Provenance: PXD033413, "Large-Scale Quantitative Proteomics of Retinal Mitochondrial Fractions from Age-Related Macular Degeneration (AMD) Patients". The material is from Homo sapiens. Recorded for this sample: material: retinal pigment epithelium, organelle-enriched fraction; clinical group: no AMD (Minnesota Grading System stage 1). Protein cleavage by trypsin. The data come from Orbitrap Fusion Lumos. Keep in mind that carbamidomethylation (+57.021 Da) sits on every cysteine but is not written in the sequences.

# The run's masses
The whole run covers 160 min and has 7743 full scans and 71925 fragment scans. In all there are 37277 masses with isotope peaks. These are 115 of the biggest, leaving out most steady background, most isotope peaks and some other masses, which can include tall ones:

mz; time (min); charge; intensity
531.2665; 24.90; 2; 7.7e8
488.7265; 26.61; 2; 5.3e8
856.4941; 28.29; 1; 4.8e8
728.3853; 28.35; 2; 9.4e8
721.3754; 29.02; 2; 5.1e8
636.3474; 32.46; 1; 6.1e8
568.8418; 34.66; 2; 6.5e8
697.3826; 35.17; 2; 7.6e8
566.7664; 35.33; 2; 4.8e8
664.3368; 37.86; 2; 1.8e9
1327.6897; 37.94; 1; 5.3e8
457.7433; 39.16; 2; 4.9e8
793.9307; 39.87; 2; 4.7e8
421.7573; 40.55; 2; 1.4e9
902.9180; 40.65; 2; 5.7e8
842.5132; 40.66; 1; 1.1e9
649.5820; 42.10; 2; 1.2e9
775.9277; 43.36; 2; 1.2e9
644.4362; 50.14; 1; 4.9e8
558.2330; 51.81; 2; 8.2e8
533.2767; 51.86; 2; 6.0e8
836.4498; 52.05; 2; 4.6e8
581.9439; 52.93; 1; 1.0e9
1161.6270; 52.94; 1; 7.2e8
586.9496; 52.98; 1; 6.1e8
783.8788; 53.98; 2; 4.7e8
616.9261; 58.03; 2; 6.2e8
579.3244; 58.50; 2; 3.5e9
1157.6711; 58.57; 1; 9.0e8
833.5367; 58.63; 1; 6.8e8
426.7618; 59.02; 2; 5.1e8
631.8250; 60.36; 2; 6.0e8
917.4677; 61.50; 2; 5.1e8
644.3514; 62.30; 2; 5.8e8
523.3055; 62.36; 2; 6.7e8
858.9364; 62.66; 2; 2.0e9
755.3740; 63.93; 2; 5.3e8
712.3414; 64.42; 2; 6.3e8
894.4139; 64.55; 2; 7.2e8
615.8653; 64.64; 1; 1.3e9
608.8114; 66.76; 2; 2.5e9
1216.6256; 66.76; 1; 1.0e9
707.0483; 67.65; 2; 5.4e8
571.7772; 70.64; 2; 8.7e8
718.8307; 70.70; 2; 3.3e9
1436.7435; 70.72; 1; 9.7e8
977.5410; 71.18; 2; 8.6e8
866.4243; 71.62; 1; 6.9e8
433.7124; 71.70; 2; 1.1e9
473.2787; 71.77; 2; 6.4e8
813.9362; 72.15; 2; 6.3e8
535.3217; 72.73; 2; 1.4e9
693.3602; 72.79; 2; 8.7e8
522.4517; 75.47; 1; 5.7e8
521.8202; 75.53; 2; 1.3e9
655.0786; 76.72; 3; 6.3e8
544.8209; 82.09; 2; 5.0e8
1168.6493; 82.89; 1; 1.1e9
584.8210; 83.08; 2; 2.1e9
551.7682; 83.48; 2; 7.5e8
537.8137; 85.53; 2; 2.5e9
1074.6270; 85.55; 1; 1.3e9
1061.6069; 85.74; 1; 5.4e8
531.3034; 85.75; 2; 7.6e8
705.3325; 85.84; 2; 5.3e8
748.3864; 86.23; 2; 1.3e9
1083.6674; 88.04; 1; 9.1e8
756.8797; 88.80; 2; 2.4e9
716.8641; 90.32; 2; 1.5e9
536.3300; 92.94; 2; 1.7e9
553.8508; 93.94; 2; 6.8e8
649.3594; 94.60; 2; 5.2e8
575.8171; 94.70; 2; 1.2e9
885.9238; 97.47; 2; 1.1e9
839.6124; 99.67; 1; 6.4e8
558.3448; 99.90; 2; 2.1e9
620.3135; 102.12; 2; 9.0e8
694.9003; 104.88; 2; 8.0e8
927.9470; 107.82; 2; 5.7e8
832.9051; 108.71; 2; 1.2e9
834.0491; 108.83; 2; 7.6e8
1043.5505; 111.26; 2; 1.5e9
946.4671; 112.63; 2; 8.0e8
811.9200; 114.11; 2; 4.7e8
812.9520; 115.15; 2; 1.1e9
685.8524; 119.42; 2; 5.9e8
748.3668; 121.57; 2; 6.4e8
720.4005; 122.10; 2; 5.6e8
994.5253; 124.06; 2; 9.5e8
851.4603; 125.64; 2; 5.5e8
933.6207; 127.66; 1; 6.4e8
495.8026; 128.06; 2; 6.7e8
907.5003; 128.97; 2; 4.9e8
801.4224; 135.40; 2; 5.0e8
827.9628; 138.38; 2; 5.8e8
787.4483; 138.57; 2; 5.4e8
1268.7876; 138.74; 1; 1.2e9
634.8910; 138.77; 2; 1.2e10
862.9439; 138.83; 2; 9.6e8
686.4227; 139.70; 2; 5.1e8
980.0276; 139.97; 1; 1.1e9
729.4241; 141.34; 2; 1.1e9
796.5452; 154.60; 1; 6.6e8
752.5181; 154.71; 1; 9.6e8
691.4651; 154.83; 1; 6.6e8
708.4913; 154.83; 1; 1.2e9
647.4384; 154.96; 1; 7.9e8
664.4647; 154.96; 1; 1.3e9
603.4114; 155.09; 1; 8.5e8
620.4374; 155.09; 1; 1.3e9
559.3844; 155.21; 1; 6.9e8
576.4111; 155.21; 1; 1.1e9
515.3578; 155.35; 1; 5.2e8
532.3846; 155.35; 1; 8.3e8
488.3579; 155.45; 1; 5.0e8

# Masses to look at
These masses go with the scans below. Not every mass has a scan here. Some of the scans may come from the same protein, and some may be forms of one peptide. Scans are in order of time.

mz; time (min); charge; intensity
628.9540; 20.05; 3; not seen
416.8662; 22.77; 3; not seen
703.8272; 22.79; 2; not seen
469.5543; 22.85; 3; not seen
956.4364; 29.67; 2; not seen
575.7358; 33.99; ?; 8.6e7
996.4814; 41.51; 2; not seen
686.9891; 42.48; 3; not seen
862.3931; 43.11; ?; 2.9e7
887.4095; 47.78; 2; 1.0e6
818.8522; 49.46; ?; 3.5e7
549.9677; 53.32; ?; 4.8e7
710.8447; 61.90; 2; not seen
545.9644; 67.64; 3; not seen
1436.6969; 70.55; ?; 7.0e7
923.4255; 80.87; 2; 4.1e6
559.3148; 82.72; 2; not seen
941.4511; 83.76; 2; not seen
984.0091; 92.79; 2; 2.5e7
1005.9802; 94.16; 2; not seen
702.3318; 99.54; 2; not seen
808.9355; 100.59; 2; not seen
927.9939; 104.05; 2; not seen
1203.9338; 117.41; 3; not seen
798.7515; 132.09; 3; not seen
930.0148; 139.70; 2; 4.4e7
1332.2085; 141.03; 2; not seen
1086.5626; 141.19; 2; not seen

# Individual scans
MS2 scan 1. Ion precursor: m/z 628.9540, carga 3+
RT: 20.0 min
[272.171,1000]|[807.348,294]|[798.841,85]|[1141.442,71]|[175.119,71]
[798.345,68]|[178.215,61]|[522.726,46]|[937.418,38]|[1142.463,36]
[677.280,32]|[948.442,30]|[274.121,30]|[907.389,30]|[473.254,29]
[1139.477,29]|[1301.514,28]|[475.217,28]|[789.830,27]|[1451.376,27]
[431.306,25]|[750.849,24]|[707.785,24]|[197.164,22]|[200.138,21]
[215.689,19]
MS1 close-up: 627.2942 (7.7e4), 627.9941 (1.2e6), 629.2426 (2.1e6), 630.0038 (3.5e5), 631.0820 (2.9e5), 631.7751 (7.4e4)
Assignment: KALCPDHDSDSSGKDPR
Estimated confidence: 90%
Ion assignments: 175.119 (y_1) | 272.171 (y_2) | 948.442 (y_9) | 200.138 (b_2) | 473.254 (b_4) | 937.418 (b_8) | 1139.477 (b_10) | 807.348 (b_15^2) | 798.345 (b_15-18^2) | 274.121 (internal LC) | 798.841 (b_15-18^2 M+1)

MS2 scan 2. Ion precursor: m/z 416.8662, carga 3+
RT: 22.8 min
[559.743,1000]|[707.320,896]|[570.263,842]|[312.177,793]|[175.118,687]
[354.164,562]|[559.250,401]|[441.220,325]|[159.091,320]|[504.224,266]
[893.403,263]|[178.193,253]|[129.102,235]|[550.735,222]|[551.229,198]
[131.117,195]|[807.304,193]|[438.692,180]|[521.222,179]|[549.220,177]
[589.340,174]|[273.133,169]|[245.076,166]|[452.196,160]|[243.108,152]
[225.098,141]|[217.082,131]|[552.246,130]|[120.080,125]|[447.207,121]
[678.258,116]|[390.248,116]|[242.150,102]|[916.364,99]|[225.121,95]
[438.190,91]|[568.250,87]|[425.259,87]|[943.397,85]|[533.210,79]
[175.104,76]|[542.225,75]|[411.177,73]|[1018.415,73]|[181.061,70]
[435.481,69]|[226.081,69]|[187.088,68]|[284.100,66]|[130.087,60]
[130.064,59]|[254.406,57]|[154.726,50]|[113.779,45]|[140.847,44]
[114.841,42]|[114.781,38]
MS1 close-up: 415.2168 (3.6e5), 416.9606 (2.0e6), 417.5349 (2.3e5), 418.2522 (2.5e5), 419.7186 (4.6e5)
Assignment: IQNWHEEHR
Estimated confidence: 99%
Ion assignments: 175.118 (y_1) | 312.177 (y_2) | 441.220 (y_3) | 570.263 (y_4) | 707.320 (y_5) | 354.164 (y_5^2) | 893.403 (y_6) | 447.207 (y_6^2) | 504.224 (y_7^2) | 568.250 (y_8^2) | 242.150 (b_2) | 552.246 (y_4-18) | 438.692 (y_6-17^2) | 559.250 (y_8-18^2) | 559.743 (y_8-17^2) | 225.121 (b_2-17) | 243.108 (internal QN) | 438.190 (internal NWH) | 533.210 (internal HEEH) | 159.091 (imm(W))

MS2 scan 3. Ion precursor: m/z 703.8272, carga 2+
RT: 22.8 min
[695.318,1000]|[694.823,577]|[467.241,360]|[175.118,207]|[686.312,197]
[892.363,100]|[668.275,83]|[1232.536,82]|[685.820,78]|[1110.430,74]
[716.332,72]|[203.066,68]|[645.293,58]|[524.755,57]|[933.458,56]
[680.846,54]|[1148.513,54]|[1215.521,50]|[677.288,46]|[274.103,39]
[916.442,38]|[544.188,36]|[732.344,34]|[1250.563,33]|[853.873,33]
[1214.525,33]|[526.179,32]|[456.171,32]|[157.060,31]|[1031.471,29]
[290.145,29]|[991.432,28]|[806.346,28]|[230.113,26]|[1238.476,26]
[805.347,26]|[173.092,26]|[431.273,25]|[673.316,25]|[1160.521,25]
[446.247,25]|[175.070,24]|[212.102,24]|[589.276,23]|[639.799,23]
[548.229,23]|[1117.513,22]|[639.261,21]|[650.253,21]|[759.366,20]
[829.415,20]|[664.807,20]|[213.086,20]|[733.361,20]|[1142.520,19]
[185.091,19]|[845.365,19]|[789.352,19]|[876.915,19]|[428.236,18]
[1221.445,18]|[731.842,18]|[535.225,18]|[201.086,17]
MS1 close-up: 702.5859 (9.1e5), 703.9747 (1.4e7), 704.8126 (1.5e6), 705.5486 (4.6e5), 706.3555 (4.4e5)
Assignment: QTEDSLASERDR
Estimated confidence: 99%
Ion assignments: 175.118 (y_1) | 290.145 (y_2) | 446.247 (y_3) | 733.361 (y_6) | 467.241 (y_8^2) | 524.755 (y_9^2) | 589.276 (y_10^2) | 639.799 (y_11^2) | 230.113 (b_2) | 1117.513 (b_10) | 1232.536 (b_11) | 428.236 (y_3-18) | 645.293 (y_5-17) | 716.332 (y_6-17) | 829.415 (y_7-17) | 916.442 (y_8-17) | 1031.471 (y_9-17) | 1160.521 (y_10-17) | 212.102 (b_2-18) | 213.086 (b_2-17) | 456.171 (b_4-18) | 544.188 (b_5-17) | 1214.525 (b_11-18) | 1215.521 (b_11-17) | 694.823 (precursor-18^2) | 695.318 (precursor-17^2) | 175.070 (internal DS-28) | 203.066 (internal DS)
Likely co-fragmented peptide: APQGCSGVDECAR (2+), giving 535.225 (y_4) | 650.253 (y_5) | 806.346 (y_7) | 1110.430 (y_10)

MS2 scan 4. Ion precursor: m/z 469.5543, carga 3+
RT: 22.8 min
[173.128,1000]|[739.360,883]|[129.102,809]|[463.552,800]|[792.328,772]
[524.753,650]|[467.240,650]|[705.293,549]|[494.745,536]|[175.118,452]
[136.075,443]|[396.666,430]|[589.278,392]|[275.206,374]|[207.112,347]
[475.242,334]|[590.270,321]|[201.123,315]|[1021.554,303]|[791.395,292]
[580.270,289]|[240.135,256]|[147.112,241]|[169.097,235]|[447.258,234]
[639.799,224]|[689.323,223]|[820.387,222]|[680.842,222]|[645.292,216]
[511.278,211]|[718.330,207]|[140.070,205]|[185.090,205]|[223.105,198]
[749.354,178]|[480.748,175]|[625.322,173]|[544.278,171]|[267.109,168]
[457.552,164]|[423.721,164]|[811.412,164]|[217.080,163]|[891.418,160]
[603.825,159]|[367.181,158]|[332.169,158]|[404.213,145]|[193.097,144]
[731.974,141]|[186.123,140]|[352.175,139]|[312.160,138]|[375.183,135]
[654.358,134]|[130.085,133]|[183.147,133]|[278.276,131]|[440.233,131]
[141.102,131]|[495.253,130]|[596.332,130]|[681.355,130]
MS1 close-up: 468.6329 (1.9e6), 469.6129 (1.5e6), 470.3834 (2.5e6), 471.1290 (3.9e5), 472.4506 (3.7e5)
Same neutral mass as scan 3, at another charge and at about the same time. Recurring here: scan 3's y_1, y_8^2, y_9^2, y_10^2 and y_11^2.
Assignment: QTEDSLASERDR
Estimated confidence: 99%
Ion assignments: 175.118 (y_1) | 367.181 (y_6^2) | 423.721 (y_7^2) | 467.240 (y_8^2) | 524.753 (y_9^2) | 589.278 (y_10^2) | 639.799 (y_11^2) | 645.292 (y_5-17) | 580.270 (y_10-18^2) | 463.552 (precursor-18^3)

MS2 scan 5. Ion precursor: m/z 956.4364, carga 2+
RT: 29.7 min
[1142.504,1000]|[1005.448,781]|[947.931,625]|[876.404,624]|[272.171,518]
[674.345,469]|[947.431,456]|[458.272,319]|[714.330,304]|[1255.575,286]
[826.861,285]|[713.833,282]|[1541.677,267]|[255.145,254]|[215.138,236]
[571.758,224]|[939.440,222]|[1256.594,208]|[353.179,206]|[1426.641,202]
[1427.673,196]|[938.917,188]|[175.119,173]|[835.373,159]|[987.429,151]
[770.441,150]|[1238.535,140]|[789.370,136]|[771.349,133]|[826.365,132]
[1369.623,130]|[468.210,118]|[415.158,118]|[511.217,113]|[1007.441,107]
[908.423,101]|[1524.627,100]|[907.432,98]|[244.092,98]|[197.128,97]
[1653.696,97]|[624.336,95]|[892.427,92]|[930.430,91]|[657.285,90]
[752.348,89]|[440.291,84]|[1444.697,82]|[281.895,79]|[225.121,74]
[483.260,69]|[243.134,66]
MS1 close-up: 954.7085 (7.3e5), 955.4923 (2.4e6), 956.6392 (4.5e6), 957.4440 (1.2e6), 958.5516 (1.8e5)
Assignment: EIQN[Deamidated]GNLHESDSESVPR
Estimated confidence: 99%
Ion assignments: 175.119 (y_1) | 272.171 (y_2) | 458.272 (y_4) | 674.345 (y_6) | 789.370 (y_7) | 876.404 (y_8) | 1005.448 (y_9) | 1142.504 (y_10) | 571.758 (y_10^2) | 1255.575 (y_11) | 1369.623 (y_12) | 1426.641 (y_13) | 713.833 (y_13^2) | 1541.677 (y_14) | 771.349 (y_14^2) | 835.373 (y_15^2) | 243.134 (b_2) | 657.285 (b_6) | 907.432 (b_8) | 1238.535 (b_11) | 255.145 (y_2-17) | 987.429 (y_9-18) | 826.365 (y_15-18^2) | 826.861 (y_15-17^2) | 225.121 (b_2-18) | 353.179 (b_3-18) | 468.210 (b_4-18) | 752.348 (b_7-18) | 1524.627 (b_14-17) | 215.138 (a_2) | 947.431 (precursor-18^2) | 947.931 (precursor-17^2) | 197.128 (internal VP) | 244.092 (internal QN[Deamidated]) | 415.158 (internal QN[Deamidated]GN) | 714.330 (y_13^2 M+1)

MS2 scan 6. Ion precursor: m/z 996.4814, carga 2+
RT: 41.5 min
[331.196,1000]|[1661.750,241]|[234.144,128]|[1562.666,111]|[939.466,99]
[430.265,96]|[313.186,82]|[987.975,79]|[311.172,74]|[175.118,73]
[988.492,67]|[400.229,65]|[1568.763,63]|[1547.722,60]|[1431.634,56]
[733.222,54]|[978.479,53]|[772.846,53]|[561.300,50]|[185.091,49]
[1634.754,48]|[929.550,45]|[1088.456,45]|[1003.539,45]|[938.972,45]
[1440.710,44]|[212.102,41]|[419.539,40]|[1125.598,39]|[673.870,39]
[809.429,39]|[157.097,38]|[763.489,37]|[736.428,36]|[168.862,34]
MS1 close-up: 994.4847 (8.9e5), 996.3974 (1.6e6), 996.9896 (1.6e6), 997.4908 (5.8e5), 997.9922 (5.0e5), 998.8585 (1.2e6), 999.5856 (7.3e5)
Assignment: N[Deamidated]GSDDQDKKVETLMVPSK
Estimated confidence: 85%
Ion assignments: 234.144 (y_2) | 331.196 (y_3) | 430.265 (y_4) | 561.300 (y_5) | 1003.539 (y_9) | 809.429 (y_14^2) | 938.972 (y_17^2) | 733.222 (b_7) | 1431.634 (b_13) | 1562.666 (b_14) | 1661.750 (b_15) | 313.186 (y_3-18) | 772.846 (b_14-18^2) | 987.975 (precursor-17^2) | 157.097 (internal PS-28) | 185.091 (internal PS) | 939.466 (y_17^2 M+1)

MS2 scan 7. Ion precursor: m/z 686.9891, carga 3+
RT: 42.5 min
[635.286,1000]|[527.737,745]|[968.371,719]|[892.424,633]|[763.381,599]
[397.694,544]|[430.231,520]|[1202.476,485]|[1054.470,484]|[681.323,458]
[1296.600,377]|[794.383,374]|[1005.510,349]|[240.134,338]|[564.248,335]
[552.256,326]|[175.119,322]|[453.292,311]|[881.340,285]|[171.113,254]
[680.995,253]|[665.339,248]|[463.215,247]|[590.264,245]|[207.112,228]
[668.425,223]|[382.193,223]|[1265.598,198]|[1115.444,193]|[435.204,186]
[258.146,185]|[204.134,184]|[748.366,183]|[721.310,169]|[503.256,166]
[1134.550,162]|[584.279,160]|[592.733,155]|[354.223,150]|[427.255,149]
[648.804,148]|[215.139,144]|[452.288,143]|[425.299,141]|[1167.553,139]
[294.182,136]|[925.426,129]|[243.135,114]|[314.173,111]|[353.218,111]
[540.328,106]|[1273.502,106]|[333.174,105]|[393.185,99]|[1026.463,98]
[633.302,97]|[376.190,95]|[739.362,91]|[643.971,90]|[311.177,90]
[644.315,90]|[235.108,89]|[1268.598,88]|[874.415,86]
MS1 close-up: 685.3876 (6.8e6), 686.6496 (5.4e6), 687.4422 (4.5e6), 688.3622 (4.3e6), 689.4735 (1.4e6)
Assignment: EREHLEMELEKAEMER
Estimated confidence: 95%
Ion assignments: 175.119 (y_1) | 435.204 (y_3) | 564.248 (y_4) | 635.286 (y_5) | 763.381 (y_6) | 382.193 (y_6^2) | 892.424 (y_7) | 1005.510 (y_8) | 503.256 (y_8^2) | 1134.550 (y_9) | 1265.598 (y_10) | 633.302 (y_10^2) | 552.256 (b_4) | 665.339 (b_5) | 333.174 (b_5^2) | 794.383 (b_6) | 397.694 (b_6^2) | 925.426 (b_7) | 463.215 (b_7^2) | 1054.470 (b_8) | 527.737 (b_8^2) | 1167.553 (b_9) | 584.279 (b_9^2) | 1296.600 (b_10) | 648.804 (b_10^2) | 748.366 (b_12^2) | 874.415 (y_7-18) | 739.362 (b_12-18^2) | 1268.598 (a_10) | 680.995 (precursor-18^3) | 681.323 (precursor-17^3) | 215.139 (internal LE-28) | 240.134 (internal EK-18) | 243.135 (internal LE) | 258.146 (internal EK)

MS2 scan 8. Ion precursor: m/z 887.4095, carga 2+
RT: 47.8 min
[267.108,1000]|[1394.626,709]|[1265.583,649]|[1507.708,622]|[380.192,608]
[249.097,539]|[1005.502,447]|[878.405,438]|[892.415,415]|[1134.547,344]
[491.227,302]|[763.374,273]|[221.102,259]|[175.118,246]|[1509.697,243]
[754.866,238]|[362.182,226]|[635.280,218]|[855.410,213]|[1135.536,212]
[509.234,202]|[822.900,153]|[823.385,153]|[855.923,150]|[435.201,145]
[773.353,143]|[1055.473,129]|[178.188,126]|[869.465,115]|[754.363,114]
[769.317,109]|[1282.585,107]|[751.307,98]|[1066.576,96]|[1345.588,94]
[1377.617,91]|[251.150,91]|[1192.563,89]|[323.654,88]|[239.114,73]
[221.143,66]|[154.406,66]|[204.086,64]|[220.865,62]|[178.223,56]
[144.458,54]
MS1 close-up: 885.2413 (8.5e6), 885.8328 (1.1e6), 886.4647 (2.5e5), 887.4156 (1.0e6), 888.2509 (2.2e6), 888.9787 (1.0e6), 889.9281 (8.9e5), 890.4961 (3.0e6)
Compared with scan 7, the neutral mass is about 285.14 Da lighter. The peaks in common include that scan's y_1, y_3, y_5, y_6, y_7, y_8, y_9 and y_10. Moved by the same mass: scan 7's b_4 to 267.108 (b_2 here), b_5 to 380.192 (b_3 here), b_6 to 509.234 (b_4 here), b_8 to 769.317 (b_6 here).
Assignment: EHLEMELEKAEMER
Estimated confidence: 99%
Ion assignments: 175.118 (y_1) | 435.201 (y_3) | 635.280 (y_5) | 763.374 (y_6) | 892.415 (y_7) | 1005.502 (y_8) | 1134.547 (y_9) | 1265.583 (y_10) | 1394.626 (y_11) | 1507.708 (y_12) | 754.363 (y_12^2) | 267.108 (b_2) | 380.192 (b_3) | 509.234 (b_4) | 769.317 (b_6) | 249.097 (b_2-18) | 362.182 (b_3-18) | 491.227 (b_4-18) | 751.307 (b_6-18) | 1192.563 (b_10-18) | 239.114 (a_2) | 878.405 (precursor-18^2) | 251.150 (internal HL)

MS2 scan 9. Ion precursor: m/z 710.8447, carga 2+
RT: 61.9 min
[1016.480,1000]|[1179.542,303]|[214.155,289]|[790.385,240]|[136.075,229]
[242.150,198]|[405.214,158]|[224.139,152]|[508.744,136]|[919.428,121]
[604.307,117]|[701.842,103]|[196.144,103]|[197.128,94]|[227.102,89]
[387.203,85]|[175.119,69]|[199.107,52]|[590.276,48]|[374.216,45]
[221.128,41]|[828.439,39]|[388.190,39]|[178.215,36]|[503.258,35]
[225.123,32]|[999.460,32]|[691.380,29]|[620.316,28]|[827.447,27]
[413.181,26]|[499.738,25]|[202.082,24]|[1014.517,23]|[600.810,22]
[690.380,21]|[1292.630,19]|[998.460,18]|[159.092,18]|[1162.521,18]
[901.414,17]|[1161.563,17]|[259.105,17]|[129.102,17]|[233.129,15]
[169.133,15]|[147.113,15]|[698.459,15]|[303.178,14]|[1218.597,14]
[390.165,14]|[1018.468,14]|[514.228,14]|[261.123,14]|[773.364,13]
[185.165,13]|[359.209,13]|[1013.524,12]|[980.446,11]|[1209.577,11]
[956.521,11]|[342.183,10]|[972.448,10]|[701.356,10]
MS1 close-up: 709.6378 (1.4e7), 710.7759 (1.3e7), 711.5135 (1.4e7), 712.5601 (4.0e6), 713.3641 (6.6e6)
Assignment: QLYPEWTEAQR
Estimated confidence: 99%
Ion assignments: 175.119 (y_1) | 303.178 (y_2) | 374.216 (y_3) | 503.258 (y_4) | 604.307 (y_5) | 790.385 (y_6) | 919.428 (y_7) | 1016.480 (y_8) | 508.744 (y_8^2) | 1179.542 (y_9) | 590.276 (y_9^2) | 1292.630 (y_10) | 242.150 (b_2) | 405.214 (b_3) | 773.364 (y_6-17) | 999.460 (y_8-17) | 499.738 (y_8-18^2) | 1162.521 (y_9-17) | 224.139 (b_2-18) | 225.123 (b_2-17) | 387.203 (b_3-18) | 388.190 (b_3-17) | 901.414 (b_7-17) | 214.155 (a_2) | 701.842 (precursor-18^2) | 199.107 (internal PE-28) | 227.102 (internal PE) | 233.129 (internal YP-28) | 261.123 (internal YP) | 390.165 (internal YPE) | 413.181 (internal PEW) | 514.228 (internal PEWT) | 136.075 (imm(Y)) | 159.092 (imm(W))

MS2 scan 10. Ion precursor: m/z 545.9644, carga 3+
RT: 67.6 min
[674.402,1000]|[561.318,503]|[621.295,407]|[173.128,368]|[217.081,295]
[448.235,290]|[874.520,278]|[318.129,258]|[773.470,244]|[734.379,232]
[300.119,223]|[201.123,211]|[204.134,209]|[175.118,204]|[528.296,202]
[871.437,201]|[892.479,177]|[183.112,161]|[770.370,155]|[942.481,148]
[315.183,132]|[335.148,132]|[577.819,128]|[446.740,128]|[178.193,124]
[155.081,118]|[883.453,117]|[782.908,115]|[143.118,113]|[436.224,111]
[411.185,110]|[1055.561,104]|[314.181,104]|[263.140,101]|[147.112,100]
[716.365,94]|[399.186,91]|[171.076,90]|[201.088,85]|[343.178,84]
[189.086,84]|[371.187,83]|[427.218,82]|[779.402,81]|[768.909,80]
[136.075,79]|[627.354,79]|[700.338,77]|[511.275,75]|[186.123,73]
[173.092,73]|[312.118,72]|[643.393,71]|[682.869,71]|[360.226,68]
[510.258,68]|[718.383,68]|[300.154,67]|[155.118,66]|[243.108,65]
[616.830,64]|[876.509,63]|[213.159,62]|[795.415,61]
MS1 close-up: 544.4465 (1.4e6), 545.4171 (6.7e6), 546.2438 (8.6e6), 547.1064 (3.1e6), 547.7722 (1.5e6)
Assignment: VTAE[Dehydrated]VVLAHLGGGSTSR
Estimated confidence: 90%
Ion assignments: 175.118 (y_1) | 621.295 (y_7) | 734.379 (y_8) | 871.437 (y_9) | 436.224 (y_9^2) | 942.481 (y_10) | 1055.561 (y_11) | 577.819 (y_12^2) | 627.354 (y_13^2) | 682.869 (y_14^2) | 718.383 (y_15^2) | 768.909 (y_16^2) | 201.123 (b_2) | 716.365 (y_8-18) | 427.218 (y_9-18^2) | 183.112 (b_2-18) | 173.128 (a_2)

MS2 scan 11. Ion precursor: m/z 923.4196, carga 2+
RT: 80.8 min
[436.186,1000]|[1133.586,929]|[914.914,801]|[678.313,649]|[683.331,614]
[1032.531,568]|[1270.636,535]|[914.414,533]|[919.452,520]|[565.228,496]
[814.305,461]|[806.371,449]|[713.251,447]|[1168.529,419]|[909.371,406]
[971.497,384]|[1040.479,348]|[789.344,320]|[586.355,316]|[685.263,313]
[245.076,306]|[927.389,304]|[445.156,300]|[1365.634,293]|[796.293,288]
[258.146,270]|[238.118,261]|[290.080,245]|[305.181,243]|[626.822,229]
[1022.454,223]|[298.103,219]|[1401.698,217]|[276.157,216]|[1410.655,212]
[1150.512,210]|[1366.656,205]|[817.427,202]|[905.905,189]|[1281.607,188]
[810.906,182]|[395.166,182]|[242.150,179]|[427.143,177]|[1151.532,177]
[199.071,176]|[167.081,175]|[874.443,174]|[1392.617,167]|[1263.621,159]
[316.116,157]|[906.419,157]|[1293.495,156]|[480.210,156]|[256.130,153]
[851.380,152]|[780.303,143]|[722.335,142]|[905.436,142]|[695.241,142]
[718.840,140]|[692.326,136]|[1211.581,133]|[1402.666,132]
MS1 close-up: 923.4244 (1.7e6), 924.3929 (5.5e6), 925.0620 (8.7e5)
Assignment: EADEMHTLLQLECEK
Estimated confidence: 99%
Ion assignments: 276.157 (y_2) | 436.186 (y_3) | 565.228 (y_4) | 678.313 (y_5) | 806.371 (y_6) | 919.452 (y_7) | 1032.531 (y_8) | 1133.586 (y_9) | 1270.636 (y_10) | 1401.698 (y_11) | 316.116 (b_3) | 445.156 (b_4) | 713.251 (b_6) | 814.305 (b_7) | 927.389 (b_8) | 1040.479 (b_9) | 1168.529 (b_10) | 1281.607 (b_11) | 1410.655 (b_12) | 258.146 (y_2-18) | 789.344 (y_6-17) | 626.822 (y_10-18^2) | 298.103 (b_3-18) | 427.143 (b_4-18) | 695.241 (b_6-18) | 796.293 (b_7-18) | 909.371 (b_8-18) | 1022.454 (b_9-18) | 1150.512 (b_10-18) | 1263.621 (b_11-18) | 685.263 (a_6) | 914.414 (precursor-18^2) | 914.914 (precursor-17^2) | 242.150 (internal LQ) | 245.076 (internal DE) | 290.080 (internal EC)

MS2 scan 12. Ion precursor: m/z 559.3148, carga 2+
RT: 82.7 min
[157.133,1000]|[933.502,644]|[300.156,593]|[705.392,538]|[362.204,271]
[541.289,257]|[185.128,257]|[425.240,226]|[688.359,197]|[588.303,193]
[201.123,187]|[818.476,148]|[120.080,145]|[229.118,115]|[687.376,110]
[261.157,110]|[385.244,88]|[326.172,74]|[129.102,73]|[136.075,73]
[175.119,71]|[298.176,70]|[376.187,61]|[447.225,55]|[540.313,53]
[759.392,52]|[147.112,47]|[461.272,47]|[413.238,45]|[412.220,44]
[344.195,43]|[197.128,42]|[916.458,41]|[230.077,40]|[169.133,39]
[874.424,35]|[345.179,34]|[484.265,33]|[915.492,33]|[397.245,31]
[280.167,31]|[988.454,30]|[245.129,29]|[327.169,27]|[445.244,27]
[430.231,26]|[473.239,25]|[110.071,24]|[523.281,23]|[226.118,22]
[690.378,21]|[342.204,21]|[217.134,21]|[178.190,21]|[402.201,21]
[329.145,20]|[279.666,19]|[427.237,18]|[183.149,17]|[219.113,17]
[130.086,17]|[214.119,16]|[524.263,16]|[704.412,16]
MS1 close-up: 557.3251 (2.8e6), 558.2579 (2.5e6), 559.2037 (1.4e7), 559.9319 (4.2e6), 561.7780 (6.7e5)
Assignment: AIDIFPVTNK
Estimated confidence: 99%
Ion assignments: 147.112 (y_1) | 261.157 (y_2) | 362.204 (y_3) | 461.272 (y_4) | 279.666 (y_5^2) | 705.392 (y_6) | 818.476 (y_7) | 933.502 (y_8) | 185.128 (b_2) | 300.156 (b_3) | 413.238 (b_4) | 129.102 (y_1-18) | 130.086 (y_1-17) | 344.195 (y_3-18) | 345.179 (y_3-17) | 540.313 (y_5-18) | 687.376 (y_6-18) | 688.359 (y_6-17) | 915.492 (y_8-18) | 157.133 (a_2) | 385.244 (a_4) | 169.133 (internal PV-28) | 197.128 (internal PV) | 201.123 (internal VT) | 217.134 (internal FP-28) | 229.118 (internal ID) | 245.129 (internal FP) | 280.167 (internal PVT-18) | 298.176 (internal PVT) | 342.204 (internal IDI) | 376.187 (internal DIF) | 412.220 (internal PVTN) | 445.244 (internal FPVT) | 473.239 (internal DIFP) | 120.080 (imm(F))

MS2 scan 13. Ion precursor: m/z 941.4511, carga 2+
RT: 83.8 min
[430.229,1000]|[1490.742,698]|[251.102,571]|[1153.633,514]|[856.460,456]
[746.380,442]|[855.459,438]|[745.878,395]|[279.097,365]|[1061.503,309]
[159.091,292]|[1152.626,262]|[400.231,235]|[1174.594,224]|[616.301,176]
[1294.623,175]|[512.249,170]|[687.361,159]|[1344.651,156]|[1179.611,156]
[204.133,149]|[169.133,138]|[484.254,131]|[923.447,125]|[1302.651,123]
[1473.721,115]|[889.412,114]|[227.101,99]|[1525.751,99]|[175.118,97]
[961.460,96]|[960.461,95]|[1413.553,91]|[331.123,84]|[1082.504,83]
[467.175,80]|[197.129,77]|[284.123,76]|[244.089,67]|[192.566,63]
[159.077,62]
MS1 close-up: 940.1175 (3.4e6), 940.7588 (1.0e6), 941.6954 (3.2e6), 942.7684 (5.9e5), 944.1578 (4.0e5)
Assignment: SSYELQLTASDMGVPQR
Estimated confidence: 99%
Ion assignments: 175.118 (y_1) | 400.231 (y_3) | 687.361 (y_6) | 889.412 (y_8) | 960.461 (y_9) | 1061.503 (y_10) | 1174.594 (y_11) | 1302.651 (y_12) | 467.175 (b_4) | 961.460 (y_9 M+1)

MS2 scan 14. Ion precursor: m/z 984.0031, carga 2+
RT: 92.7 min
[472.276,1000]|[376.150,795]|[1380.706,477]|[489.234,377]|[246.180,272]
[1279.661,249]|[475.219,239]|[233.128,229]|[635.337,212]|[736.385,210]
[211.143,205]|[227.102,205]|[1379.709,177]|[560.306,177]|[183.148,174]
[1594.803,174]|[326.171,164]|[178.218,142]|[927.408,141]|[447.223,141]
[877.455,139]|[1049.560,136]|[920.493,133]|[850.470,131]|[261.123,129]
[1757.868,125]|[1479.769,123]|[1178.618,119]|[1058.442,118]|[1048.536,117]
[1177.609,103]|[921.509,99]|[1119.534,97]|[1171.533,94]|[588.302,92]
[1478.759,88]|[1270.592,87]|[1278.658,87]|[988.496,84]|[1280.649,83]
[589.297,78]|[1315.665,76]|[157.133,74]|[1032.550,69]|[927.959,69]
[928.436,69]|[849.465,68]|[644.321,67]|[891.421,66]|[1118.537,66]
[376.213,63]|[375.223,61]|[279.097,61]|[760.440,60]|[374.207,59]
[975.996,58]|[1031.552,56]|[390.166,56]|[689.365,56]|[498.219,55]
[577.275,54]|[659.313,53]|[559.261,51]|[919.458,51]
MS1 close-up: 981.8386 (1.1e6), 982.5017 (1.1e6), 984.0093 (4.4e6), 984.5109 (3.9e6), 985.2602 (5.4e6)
Assignment: LPYDVTTEQALTYPEVK
Estimated confidence: 99%
Ion assignments: 246.180 (y_2) | 375.223 (y_3) | 472.276 (y_4) | 635.337 (y_5) | 736.385 (y_6) | 849.465 (y_7) | 1177.609 (y_10) | 1278.658 (y_11) | 1379.709 (y_12) | 1478.759 (y_13) | 211.143 (b_2) | 374.207 (b_3) | 489.234 (b_4) | 588.302 (b_5) | 1118.537 (b_10) | 1031.552 (y_9-17) | 183.148 (a_2) | 560.306 (a_5) | 326.171 (internal PEV) | 376.150 (internal PYD) | 390.166 (internal YPE) | 475.219 (internal PYDV) | 1032.550 (y_9-17 M+1) | 1178.618 (y_10 M+1) | 1479.769 (y_13 M+1)
Likely co-fragmented peptide: AIQDGTIVLMGTYDDGATK (2+), giving 927.408 (y_9) | 1058.442 (y_10) | 1171.533 (y_11) | 1270.592 (y_12)

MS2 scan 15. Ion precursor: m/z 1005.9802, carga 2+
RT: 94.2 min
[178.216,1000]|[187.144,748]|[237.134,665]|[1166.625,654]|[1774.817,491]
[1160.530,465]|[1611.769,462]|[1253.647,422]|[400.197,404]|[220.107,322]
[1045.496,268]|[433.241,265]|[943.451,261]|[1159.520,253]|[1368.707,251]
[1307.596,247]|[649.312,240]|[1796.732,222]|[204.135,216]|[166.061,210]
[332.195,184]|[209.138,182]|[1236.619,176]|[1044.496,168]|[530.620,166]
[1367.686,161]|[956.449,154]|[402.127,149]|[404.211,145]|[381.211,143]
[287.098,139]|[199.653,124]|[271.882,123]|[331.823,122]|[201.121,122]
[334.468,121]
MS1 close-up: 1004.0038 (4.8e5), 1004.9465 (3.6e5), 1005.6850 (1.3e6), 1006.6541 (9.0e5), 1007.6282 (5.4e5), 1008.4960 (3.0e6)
Assignment: VHYEN[Deamidated]NSPFLTITSMTR
Estimated confidence: 70%
Alternatives: VHYENN[Deamidated]SPFLTITSMTR (prob. 20%)
Ion assignments, assuming the first: 1166.625 (y_10) | 1253.647 (y_11) | 1367.686 (y_12) | 1611.769 (y_14) | 1774.817 (y_15) | 956.449 (y_16^2) | 237.134 (b_2) | 400.197 (b_3) | 1236.619 (y_11-17) | 209.138 (a_2)

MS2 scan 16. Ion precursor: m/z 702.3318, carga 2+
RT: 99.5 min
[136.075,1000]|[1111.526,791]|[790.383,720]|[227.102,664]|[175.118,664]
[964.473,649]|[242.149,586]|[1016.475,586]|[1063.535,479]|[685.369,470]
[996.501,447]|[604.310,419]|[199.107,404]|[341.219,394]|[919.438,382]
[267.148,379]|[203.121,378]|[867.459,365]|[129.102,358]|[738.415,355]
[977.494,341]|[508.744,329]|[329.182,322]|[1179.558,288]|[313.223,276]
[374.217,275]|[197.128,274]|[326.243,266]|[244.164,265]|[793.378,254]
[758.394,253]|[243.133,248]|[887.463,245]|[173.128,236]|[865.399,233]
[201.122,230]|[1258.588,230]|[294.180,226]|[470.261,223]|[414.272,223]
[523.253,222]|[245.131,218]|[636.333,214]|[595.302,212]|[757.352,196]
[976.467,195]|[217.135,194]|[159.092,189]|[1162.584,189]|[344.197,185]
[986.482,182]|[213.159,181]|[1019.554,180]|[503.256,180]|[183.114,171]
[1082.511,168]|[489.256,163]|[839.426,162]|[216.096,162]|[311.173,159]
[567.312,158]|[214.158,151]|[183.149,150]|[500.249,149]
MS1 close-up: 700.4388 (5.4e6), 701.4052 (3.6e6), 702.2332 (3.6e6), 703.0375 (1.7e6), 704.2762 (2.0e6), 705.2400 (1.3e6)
Compared with scan 9, the neutral mass is about 17.03 Da lighter. The peaks in common include scan 9's y_3, y_4, y_5, y_6, y_7, y_8, y_8^2 and y_9.
Assignment: [Gln->pyro-Glu]-QLYPEWTEAQR
Estimated confidence: 99%
Ion assignments: 175.118 (y_1) | 374.217 (y_3) | 503.256 (y_4) | 604.310 (y_5) | 790.383 (y_6) | 919.438 (y_7) | 1016.475 (y_8) | 508.744 (y_8^2) | 1179.558 (y_9) | 197.128 (a_2) | 136.075 (imm(Y)) | 159.092 (imm(W))

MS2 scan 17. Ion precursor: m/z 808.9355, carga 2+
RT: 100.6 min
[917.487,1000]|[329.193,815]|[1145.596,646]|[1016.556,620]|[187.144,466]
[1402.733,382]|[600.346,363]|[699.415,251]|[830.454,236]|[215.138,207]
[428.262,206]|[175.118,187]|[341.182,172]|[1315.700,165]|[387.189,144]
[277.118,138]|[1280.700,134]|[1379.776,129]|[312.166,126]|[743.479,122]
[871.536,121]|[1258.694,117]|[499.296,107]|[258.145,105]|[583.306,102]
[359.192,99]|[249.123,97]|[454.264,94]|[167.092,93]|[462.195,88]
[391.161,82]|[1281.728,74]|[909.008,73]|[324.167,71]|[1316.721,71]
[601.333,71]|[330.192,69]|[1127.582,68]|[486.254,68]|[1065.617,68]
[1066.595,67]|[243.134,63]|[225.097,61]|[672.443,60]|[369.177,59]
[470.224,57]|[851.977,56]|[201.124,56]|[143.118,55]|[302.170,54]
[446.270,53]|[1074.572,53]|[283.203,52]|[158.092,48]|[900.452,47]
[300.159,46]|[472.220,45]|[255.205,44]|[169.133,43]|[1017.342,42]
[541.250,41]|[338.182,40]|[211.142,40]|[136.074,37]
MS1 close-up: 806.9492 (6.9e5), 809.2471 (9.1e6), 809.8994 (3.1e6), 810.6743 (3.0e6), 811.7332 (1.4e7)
Assignment: TLSGLEVSMVTAVPGR
Estimated confidence: 99%
Ion assignments: 175.118 (y_1) | 329.193 (y_3) | 428.262 (y_4) | 499.296 (y_5) | 600.346 (y_6) | 699.415 (y_7) | 830.454 (y_8) | 917.487 (y_9) | 1016.556 (y_10) | 1145.596 (y_11) | 1315.700 (y_13) | 1402.733 (y_14) | 215.138 (b_2) | 302.170 (b_3) | 359.192 (b_4) | 158.092 (y_1-17) | 312.166 (y_3-17) | 1127.582 (y_11-18) | 341.182 (b_4-18) | 454.264 (b_5-18) | 583.306 (b_6-18) | 900.452 (b_9-18) | 187.144 (a_2) | 201.124 (internal LS) | 243.134 (internal LE) | 258.145 (internal LSG) | 387.189 (internal SGLE)

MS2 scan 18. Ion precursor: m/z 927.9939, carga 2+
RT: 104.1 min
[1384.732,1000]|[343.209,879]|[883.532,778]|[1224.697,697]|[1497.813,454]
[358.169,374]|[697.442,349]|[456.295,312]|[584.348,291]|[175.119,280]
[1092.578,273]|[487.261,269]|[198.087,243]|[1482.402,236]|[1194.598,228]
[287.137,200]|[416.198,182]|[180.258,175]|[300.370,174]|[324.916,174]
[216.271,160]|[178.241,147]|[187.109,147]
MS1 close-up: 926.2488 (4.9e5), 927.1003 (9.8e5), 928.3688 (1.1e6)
Assignment: GSAAALCNNLSVLQLPAR
Estimated confidence: 99%
Ion assignments: 175.119 (y_1) | 343.209 (y_3) | 456.295 (y_4) | 584.348 (y_5) | 697.442 (y_6) | 883.532 (y_8) | 1224.697 (y_11) | 1384.732 (y_12) | 1497.813 (y_13) | 287.137 (b_4) | 358.169 (b_5) | 198.087 (b_3-18) | 187.109 (internal SV)

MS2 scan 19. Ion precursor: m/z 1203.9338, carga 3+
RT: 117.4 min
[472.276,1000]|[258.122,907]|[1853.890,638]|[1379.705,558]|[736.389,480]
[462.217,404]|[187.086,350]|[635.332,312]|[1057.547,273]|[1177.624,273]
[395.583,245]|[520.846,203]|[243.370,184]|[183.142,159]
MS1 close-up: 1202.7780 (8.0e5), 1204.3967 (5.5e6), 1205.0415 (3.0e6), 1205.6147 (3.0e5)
Relative to scan 14, the neutral mass is about 1642.79 Da heavier. The peaks in common include scan 14's y_4, y_5, y_6, y_10 and y_12.
Assignment: AWVNQLETQTGEASKLPYDVTTEQALTYPEVK
Estimated confidence: 60%
Ion assignments: 472.276 (y_4) | 635.332 (y_5) | 736.389 (y_6) | 1177.624 (y_10) | 1379.705 (y_12) | 1853.890 (y_16) | 258.122 (b_2)

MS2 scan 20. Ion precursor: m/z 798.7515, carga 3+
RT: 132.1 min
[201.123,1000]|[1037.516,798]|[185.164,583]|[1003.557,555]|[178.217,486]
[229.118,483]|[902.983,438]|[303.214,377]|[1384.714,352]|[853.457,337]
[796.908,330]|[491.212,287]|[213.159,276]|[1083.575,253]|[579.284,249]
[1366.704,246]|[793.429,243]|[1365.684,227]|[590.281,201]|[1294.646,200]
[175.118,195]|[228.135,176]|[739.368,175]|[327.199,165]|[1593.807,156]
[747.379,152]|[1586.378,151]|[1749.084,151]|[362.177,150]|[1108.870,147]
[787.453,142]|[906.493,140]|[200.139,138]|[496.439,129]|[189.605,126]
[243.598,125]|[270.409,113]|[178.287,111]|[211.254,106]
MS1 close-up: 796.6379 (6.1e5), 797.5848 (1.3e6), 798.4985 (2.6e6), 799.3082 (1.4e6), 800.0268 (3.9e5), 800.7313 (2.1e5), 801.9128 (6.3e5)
Assignment: DLFDVVIVQAEKPNFFNDKR
Estimated confidence: 99%
Ion assignments: 175.118 (y_1) | 303.214 (y_2) | 1037.516 (y_8) | 1294.646 (y_10) | 1365.684 (y_11) | 747.379 (y_12^2) | 796.908 (y_13^2) | 853.457 (y_14^2) | 902.983 (y_15^2) | 1083.575 (y_18^2) | 229.118 (b_2) | 491.212 (b_4) | 590.281 (b_5) | 201.123 (a_2) | 185.164 (internal VI-28) | 200.139 (internal VQ-28) | 213.159 (internal VI) | 228.135 (internal VQ)

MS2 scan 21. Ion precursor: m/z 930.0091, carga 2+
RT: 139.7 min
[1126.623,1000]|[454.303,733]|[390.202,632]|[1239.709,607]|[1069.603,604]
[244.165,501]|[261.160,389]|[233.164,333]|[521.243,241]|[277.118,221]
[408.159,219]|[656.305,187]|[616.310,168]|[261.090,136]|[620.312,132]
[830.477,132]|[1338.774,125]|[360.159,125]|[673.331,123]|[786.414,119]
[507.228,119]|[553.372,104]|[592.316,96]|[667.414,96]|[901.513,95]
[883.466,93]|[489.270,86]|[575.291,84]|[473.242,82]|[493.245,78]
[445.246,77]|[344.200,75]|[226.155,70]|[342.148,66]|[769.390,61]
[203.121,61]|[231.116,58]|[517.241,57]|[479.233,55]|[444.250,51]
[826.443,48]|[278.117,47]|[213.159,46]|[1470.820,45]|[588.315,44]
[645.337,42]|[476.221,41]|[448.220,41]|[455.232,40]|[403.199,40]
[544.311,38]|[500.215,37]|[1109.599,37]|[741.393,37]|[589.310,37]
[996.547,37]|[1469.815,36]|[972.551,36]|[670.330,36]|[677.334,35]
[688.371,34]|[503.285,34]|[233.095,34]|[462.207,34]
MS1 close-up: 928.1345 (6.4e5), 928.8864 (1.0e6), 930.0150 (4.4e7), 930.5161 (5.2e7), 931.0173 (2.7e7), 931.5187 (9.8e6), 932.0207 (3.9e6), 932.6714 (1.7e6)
Assignment: LFEMVLGPAAYNVPLPK
Estimated confidence: 99%
Ion assignments: 244.165 (y_2) | 454.303 (y_4) | 553.372 (y_5) | 667.414 (y_6) | 830.477 (y_7) | 901.513 (y_8) | 972.551 (y_9) | 1069.603 (y_10) | 1126.623 (y_11) | 1239.709 (y_12) | 1338.774 (y_13) | 1469.815 (y_14) | 261.160 (b_2) | 390.202 (b_3) | 521.243 (b_4) | 620.312 (b_5) | 226.155 (y_2-18) | 1109.599 (y_11-17) | 233.164 (a_2) | 493.245 (a_4) | 592.316 (a_5) | 203.121 (internal MV-28) | 213.159 (internal VL) | 231.116 (internal MV) | 233.095 (internal EM-28) | 261.090 (internal EM) | 277.118 (internal FE) | 342.148 (internal EMV-18) | 344.200 (internal MVL) | 360.159 (internal EMV) | 403.199 (internal PAAY) | 408.159 (internal FEM) | 448.220 (internal AYNV) | 473.242 (internal EMVL) | 507.228 (internal FEMV) | 517.241 (internal PAAYN) | 616.310 (internal PAAYNV) | 1470.820 (y_14 M+1)

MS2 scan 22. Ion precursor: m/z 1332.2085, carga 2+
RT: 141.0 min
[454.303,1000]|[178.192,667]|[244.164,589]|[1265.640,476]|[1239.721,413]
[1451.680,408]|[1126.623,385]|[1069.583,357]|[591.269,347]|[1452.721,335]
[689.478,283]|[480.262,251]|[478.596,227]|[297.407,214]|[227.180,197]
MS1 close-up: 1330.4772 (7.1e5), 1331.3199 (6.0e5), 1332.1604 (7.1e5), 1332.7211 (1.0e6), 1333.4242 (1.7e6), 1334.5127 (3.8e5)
Relative to scan 21, the neutral mass is about 804.40 Da heavier. Recurring here: scan 21's y_2, y_4, y_11 and y_12.
Assignment: TIPYSDKLFEMVLGPAAYNVPLPK
Estimated confidence: 60%
Ion assignments: 244.164 (y_2) | 454.303 (y_4) | 1126.623 (y_11) | 1239.721 (y_12)

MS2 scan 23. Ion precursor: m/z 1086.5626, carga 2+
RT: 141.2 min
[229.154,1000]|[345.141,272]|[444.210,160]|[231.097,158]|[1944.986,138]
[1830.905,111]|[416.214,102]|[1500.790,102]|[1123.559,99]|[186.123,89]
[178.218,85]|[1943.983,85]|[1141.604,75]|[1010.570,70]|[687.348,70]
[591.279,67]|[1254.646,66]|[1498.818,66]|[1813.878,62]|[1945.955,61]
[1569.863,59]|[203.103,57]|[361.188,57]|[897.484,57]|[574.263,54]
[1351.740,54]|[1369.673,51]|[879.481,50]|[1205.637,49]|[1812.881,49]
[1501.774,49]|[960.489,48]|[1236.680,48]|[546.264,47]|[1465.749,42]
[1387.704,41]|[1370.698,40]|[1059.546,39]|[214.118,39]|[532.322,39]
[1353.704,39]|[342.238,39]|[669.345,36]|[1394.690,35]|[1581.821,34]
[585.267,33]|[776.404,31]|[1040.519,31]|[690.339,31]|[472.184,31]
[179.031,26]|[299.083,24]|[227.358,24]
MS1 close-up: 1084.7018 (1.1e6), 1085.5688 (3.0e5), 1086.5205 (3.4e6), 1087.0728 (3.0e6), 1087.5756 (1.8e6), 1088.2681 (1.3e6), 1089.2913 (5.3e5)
Assignment: TENVFVDEPLIHATTYIPL
Estimated confidence: 99%
Ion assignments: 229.154 (y_2) | 342.238 (y_3) | 1581.821 (y_14) | 231.097 (b_2) | 345.141 (b_3) | 444.210 (b_4) | 591.279 (b_5) | 690.339 (b_6) | 1394.690 (b_12) | 1465.749 (b_13) | 1830.905 (b_16) | 1943.983 (b_17) | 897.484 (y_8-18) | 1010.570 (y_9-18) | 1812.881 (b_16-18) | 1813.878 (b_16-17) | 203.103 (a_2) | 416.214 (a_4) | 186.123 (internal NV-28) | 214.118 (internal NV) | 361.188 (internal NVF) | 532.322 (internal PLIHA) | 1944.986 (b_17 M+1)

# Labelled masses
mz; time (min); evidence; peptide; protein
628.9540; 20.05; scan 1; KALCPDHDSDSSGKDPR; SLC39A6
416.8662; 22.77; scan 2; IQNWHEEHR; RDX
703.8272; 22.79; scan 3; QTEDSLASERDR; KTN1
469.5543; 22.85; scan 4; QTEDSLASERDR; KTN1
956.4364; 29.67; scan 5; EIQN[Deamidated]GNLHESDSESVPR; KTN1
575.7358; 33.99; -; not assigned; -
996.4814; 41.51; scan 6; N[Deamidated]GSDDQDKKVETLMVPSK; KTN1
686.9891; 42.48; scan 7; EREHLEMELEKAEMER; KTN1
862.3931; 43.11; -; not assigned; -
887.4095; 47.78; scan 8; EHLEMELEKAEMER; KTN1
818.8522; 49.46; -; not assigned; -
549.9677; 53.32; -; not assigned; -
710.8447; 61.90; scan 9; QLYPEWTEAQR; PMEL
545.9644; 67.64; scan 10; VTAE[Dehydrated]VVLAHLGGGSTSR; RPN1
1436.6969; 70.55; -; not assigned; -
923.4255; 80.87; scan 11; EADEMHTLLQLECEK; KTN1
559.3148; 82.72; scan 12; AIDIFPVTNK; SUMF2
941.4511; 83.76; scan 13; SSYELQLTASDMGVPQR; PCDH18
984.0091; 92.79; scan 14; LPYDVTTEQALTYPEVK; IQGAP2
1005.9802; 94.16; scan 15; VHYEN[Deamidated]NSPFLTITSMTR (site uncertain); RPN1
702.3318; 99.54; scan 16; [Gln->pyro-Glu]-QLYPEWTEAQR; PMEL
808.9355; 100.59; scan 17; TLSGLEVSMVTAVPGR; GSR
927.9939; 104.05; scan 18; GSAAALCNNLSVLQLPAR; WDR54
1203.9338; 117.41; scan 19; AWVNQLETQTGEASKLPYDVTTEQALTYPEVK (uncertain); IQGAP2, if the peptide is right
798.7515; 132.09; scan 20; DLFDVVIVQAEKPNFFNDKR; NT5DC3
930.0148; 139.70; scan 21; LFEMVLGPAAYNVPLPK; IMMT
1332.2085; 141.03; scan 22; TIPYSDKLFEMVLGPAAYNVPLPK (uncertain); IMMT, if the peptide is right
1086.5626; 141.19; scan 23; TENVFVDEPLIHATTYIPL; KTN1

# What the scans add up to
- Scans 3, 4, 5, 6, 7, 8, 11 and 23: 7 peptides of Kinectin (KTN1, Q86UP2). These scans cover residues 66-82, 172-189, 218-236, 618-629, 1124-1138 and 1205-1220 of its 1357 residues.
- Scans 10 and 15: 2 peptides of Dolichyl-diphosphooligosaccharide--protein glycosyltransferase subunit 1 (RPN1, P04843). These scans cover residues 49-65 and 216-232 of its 607 residues.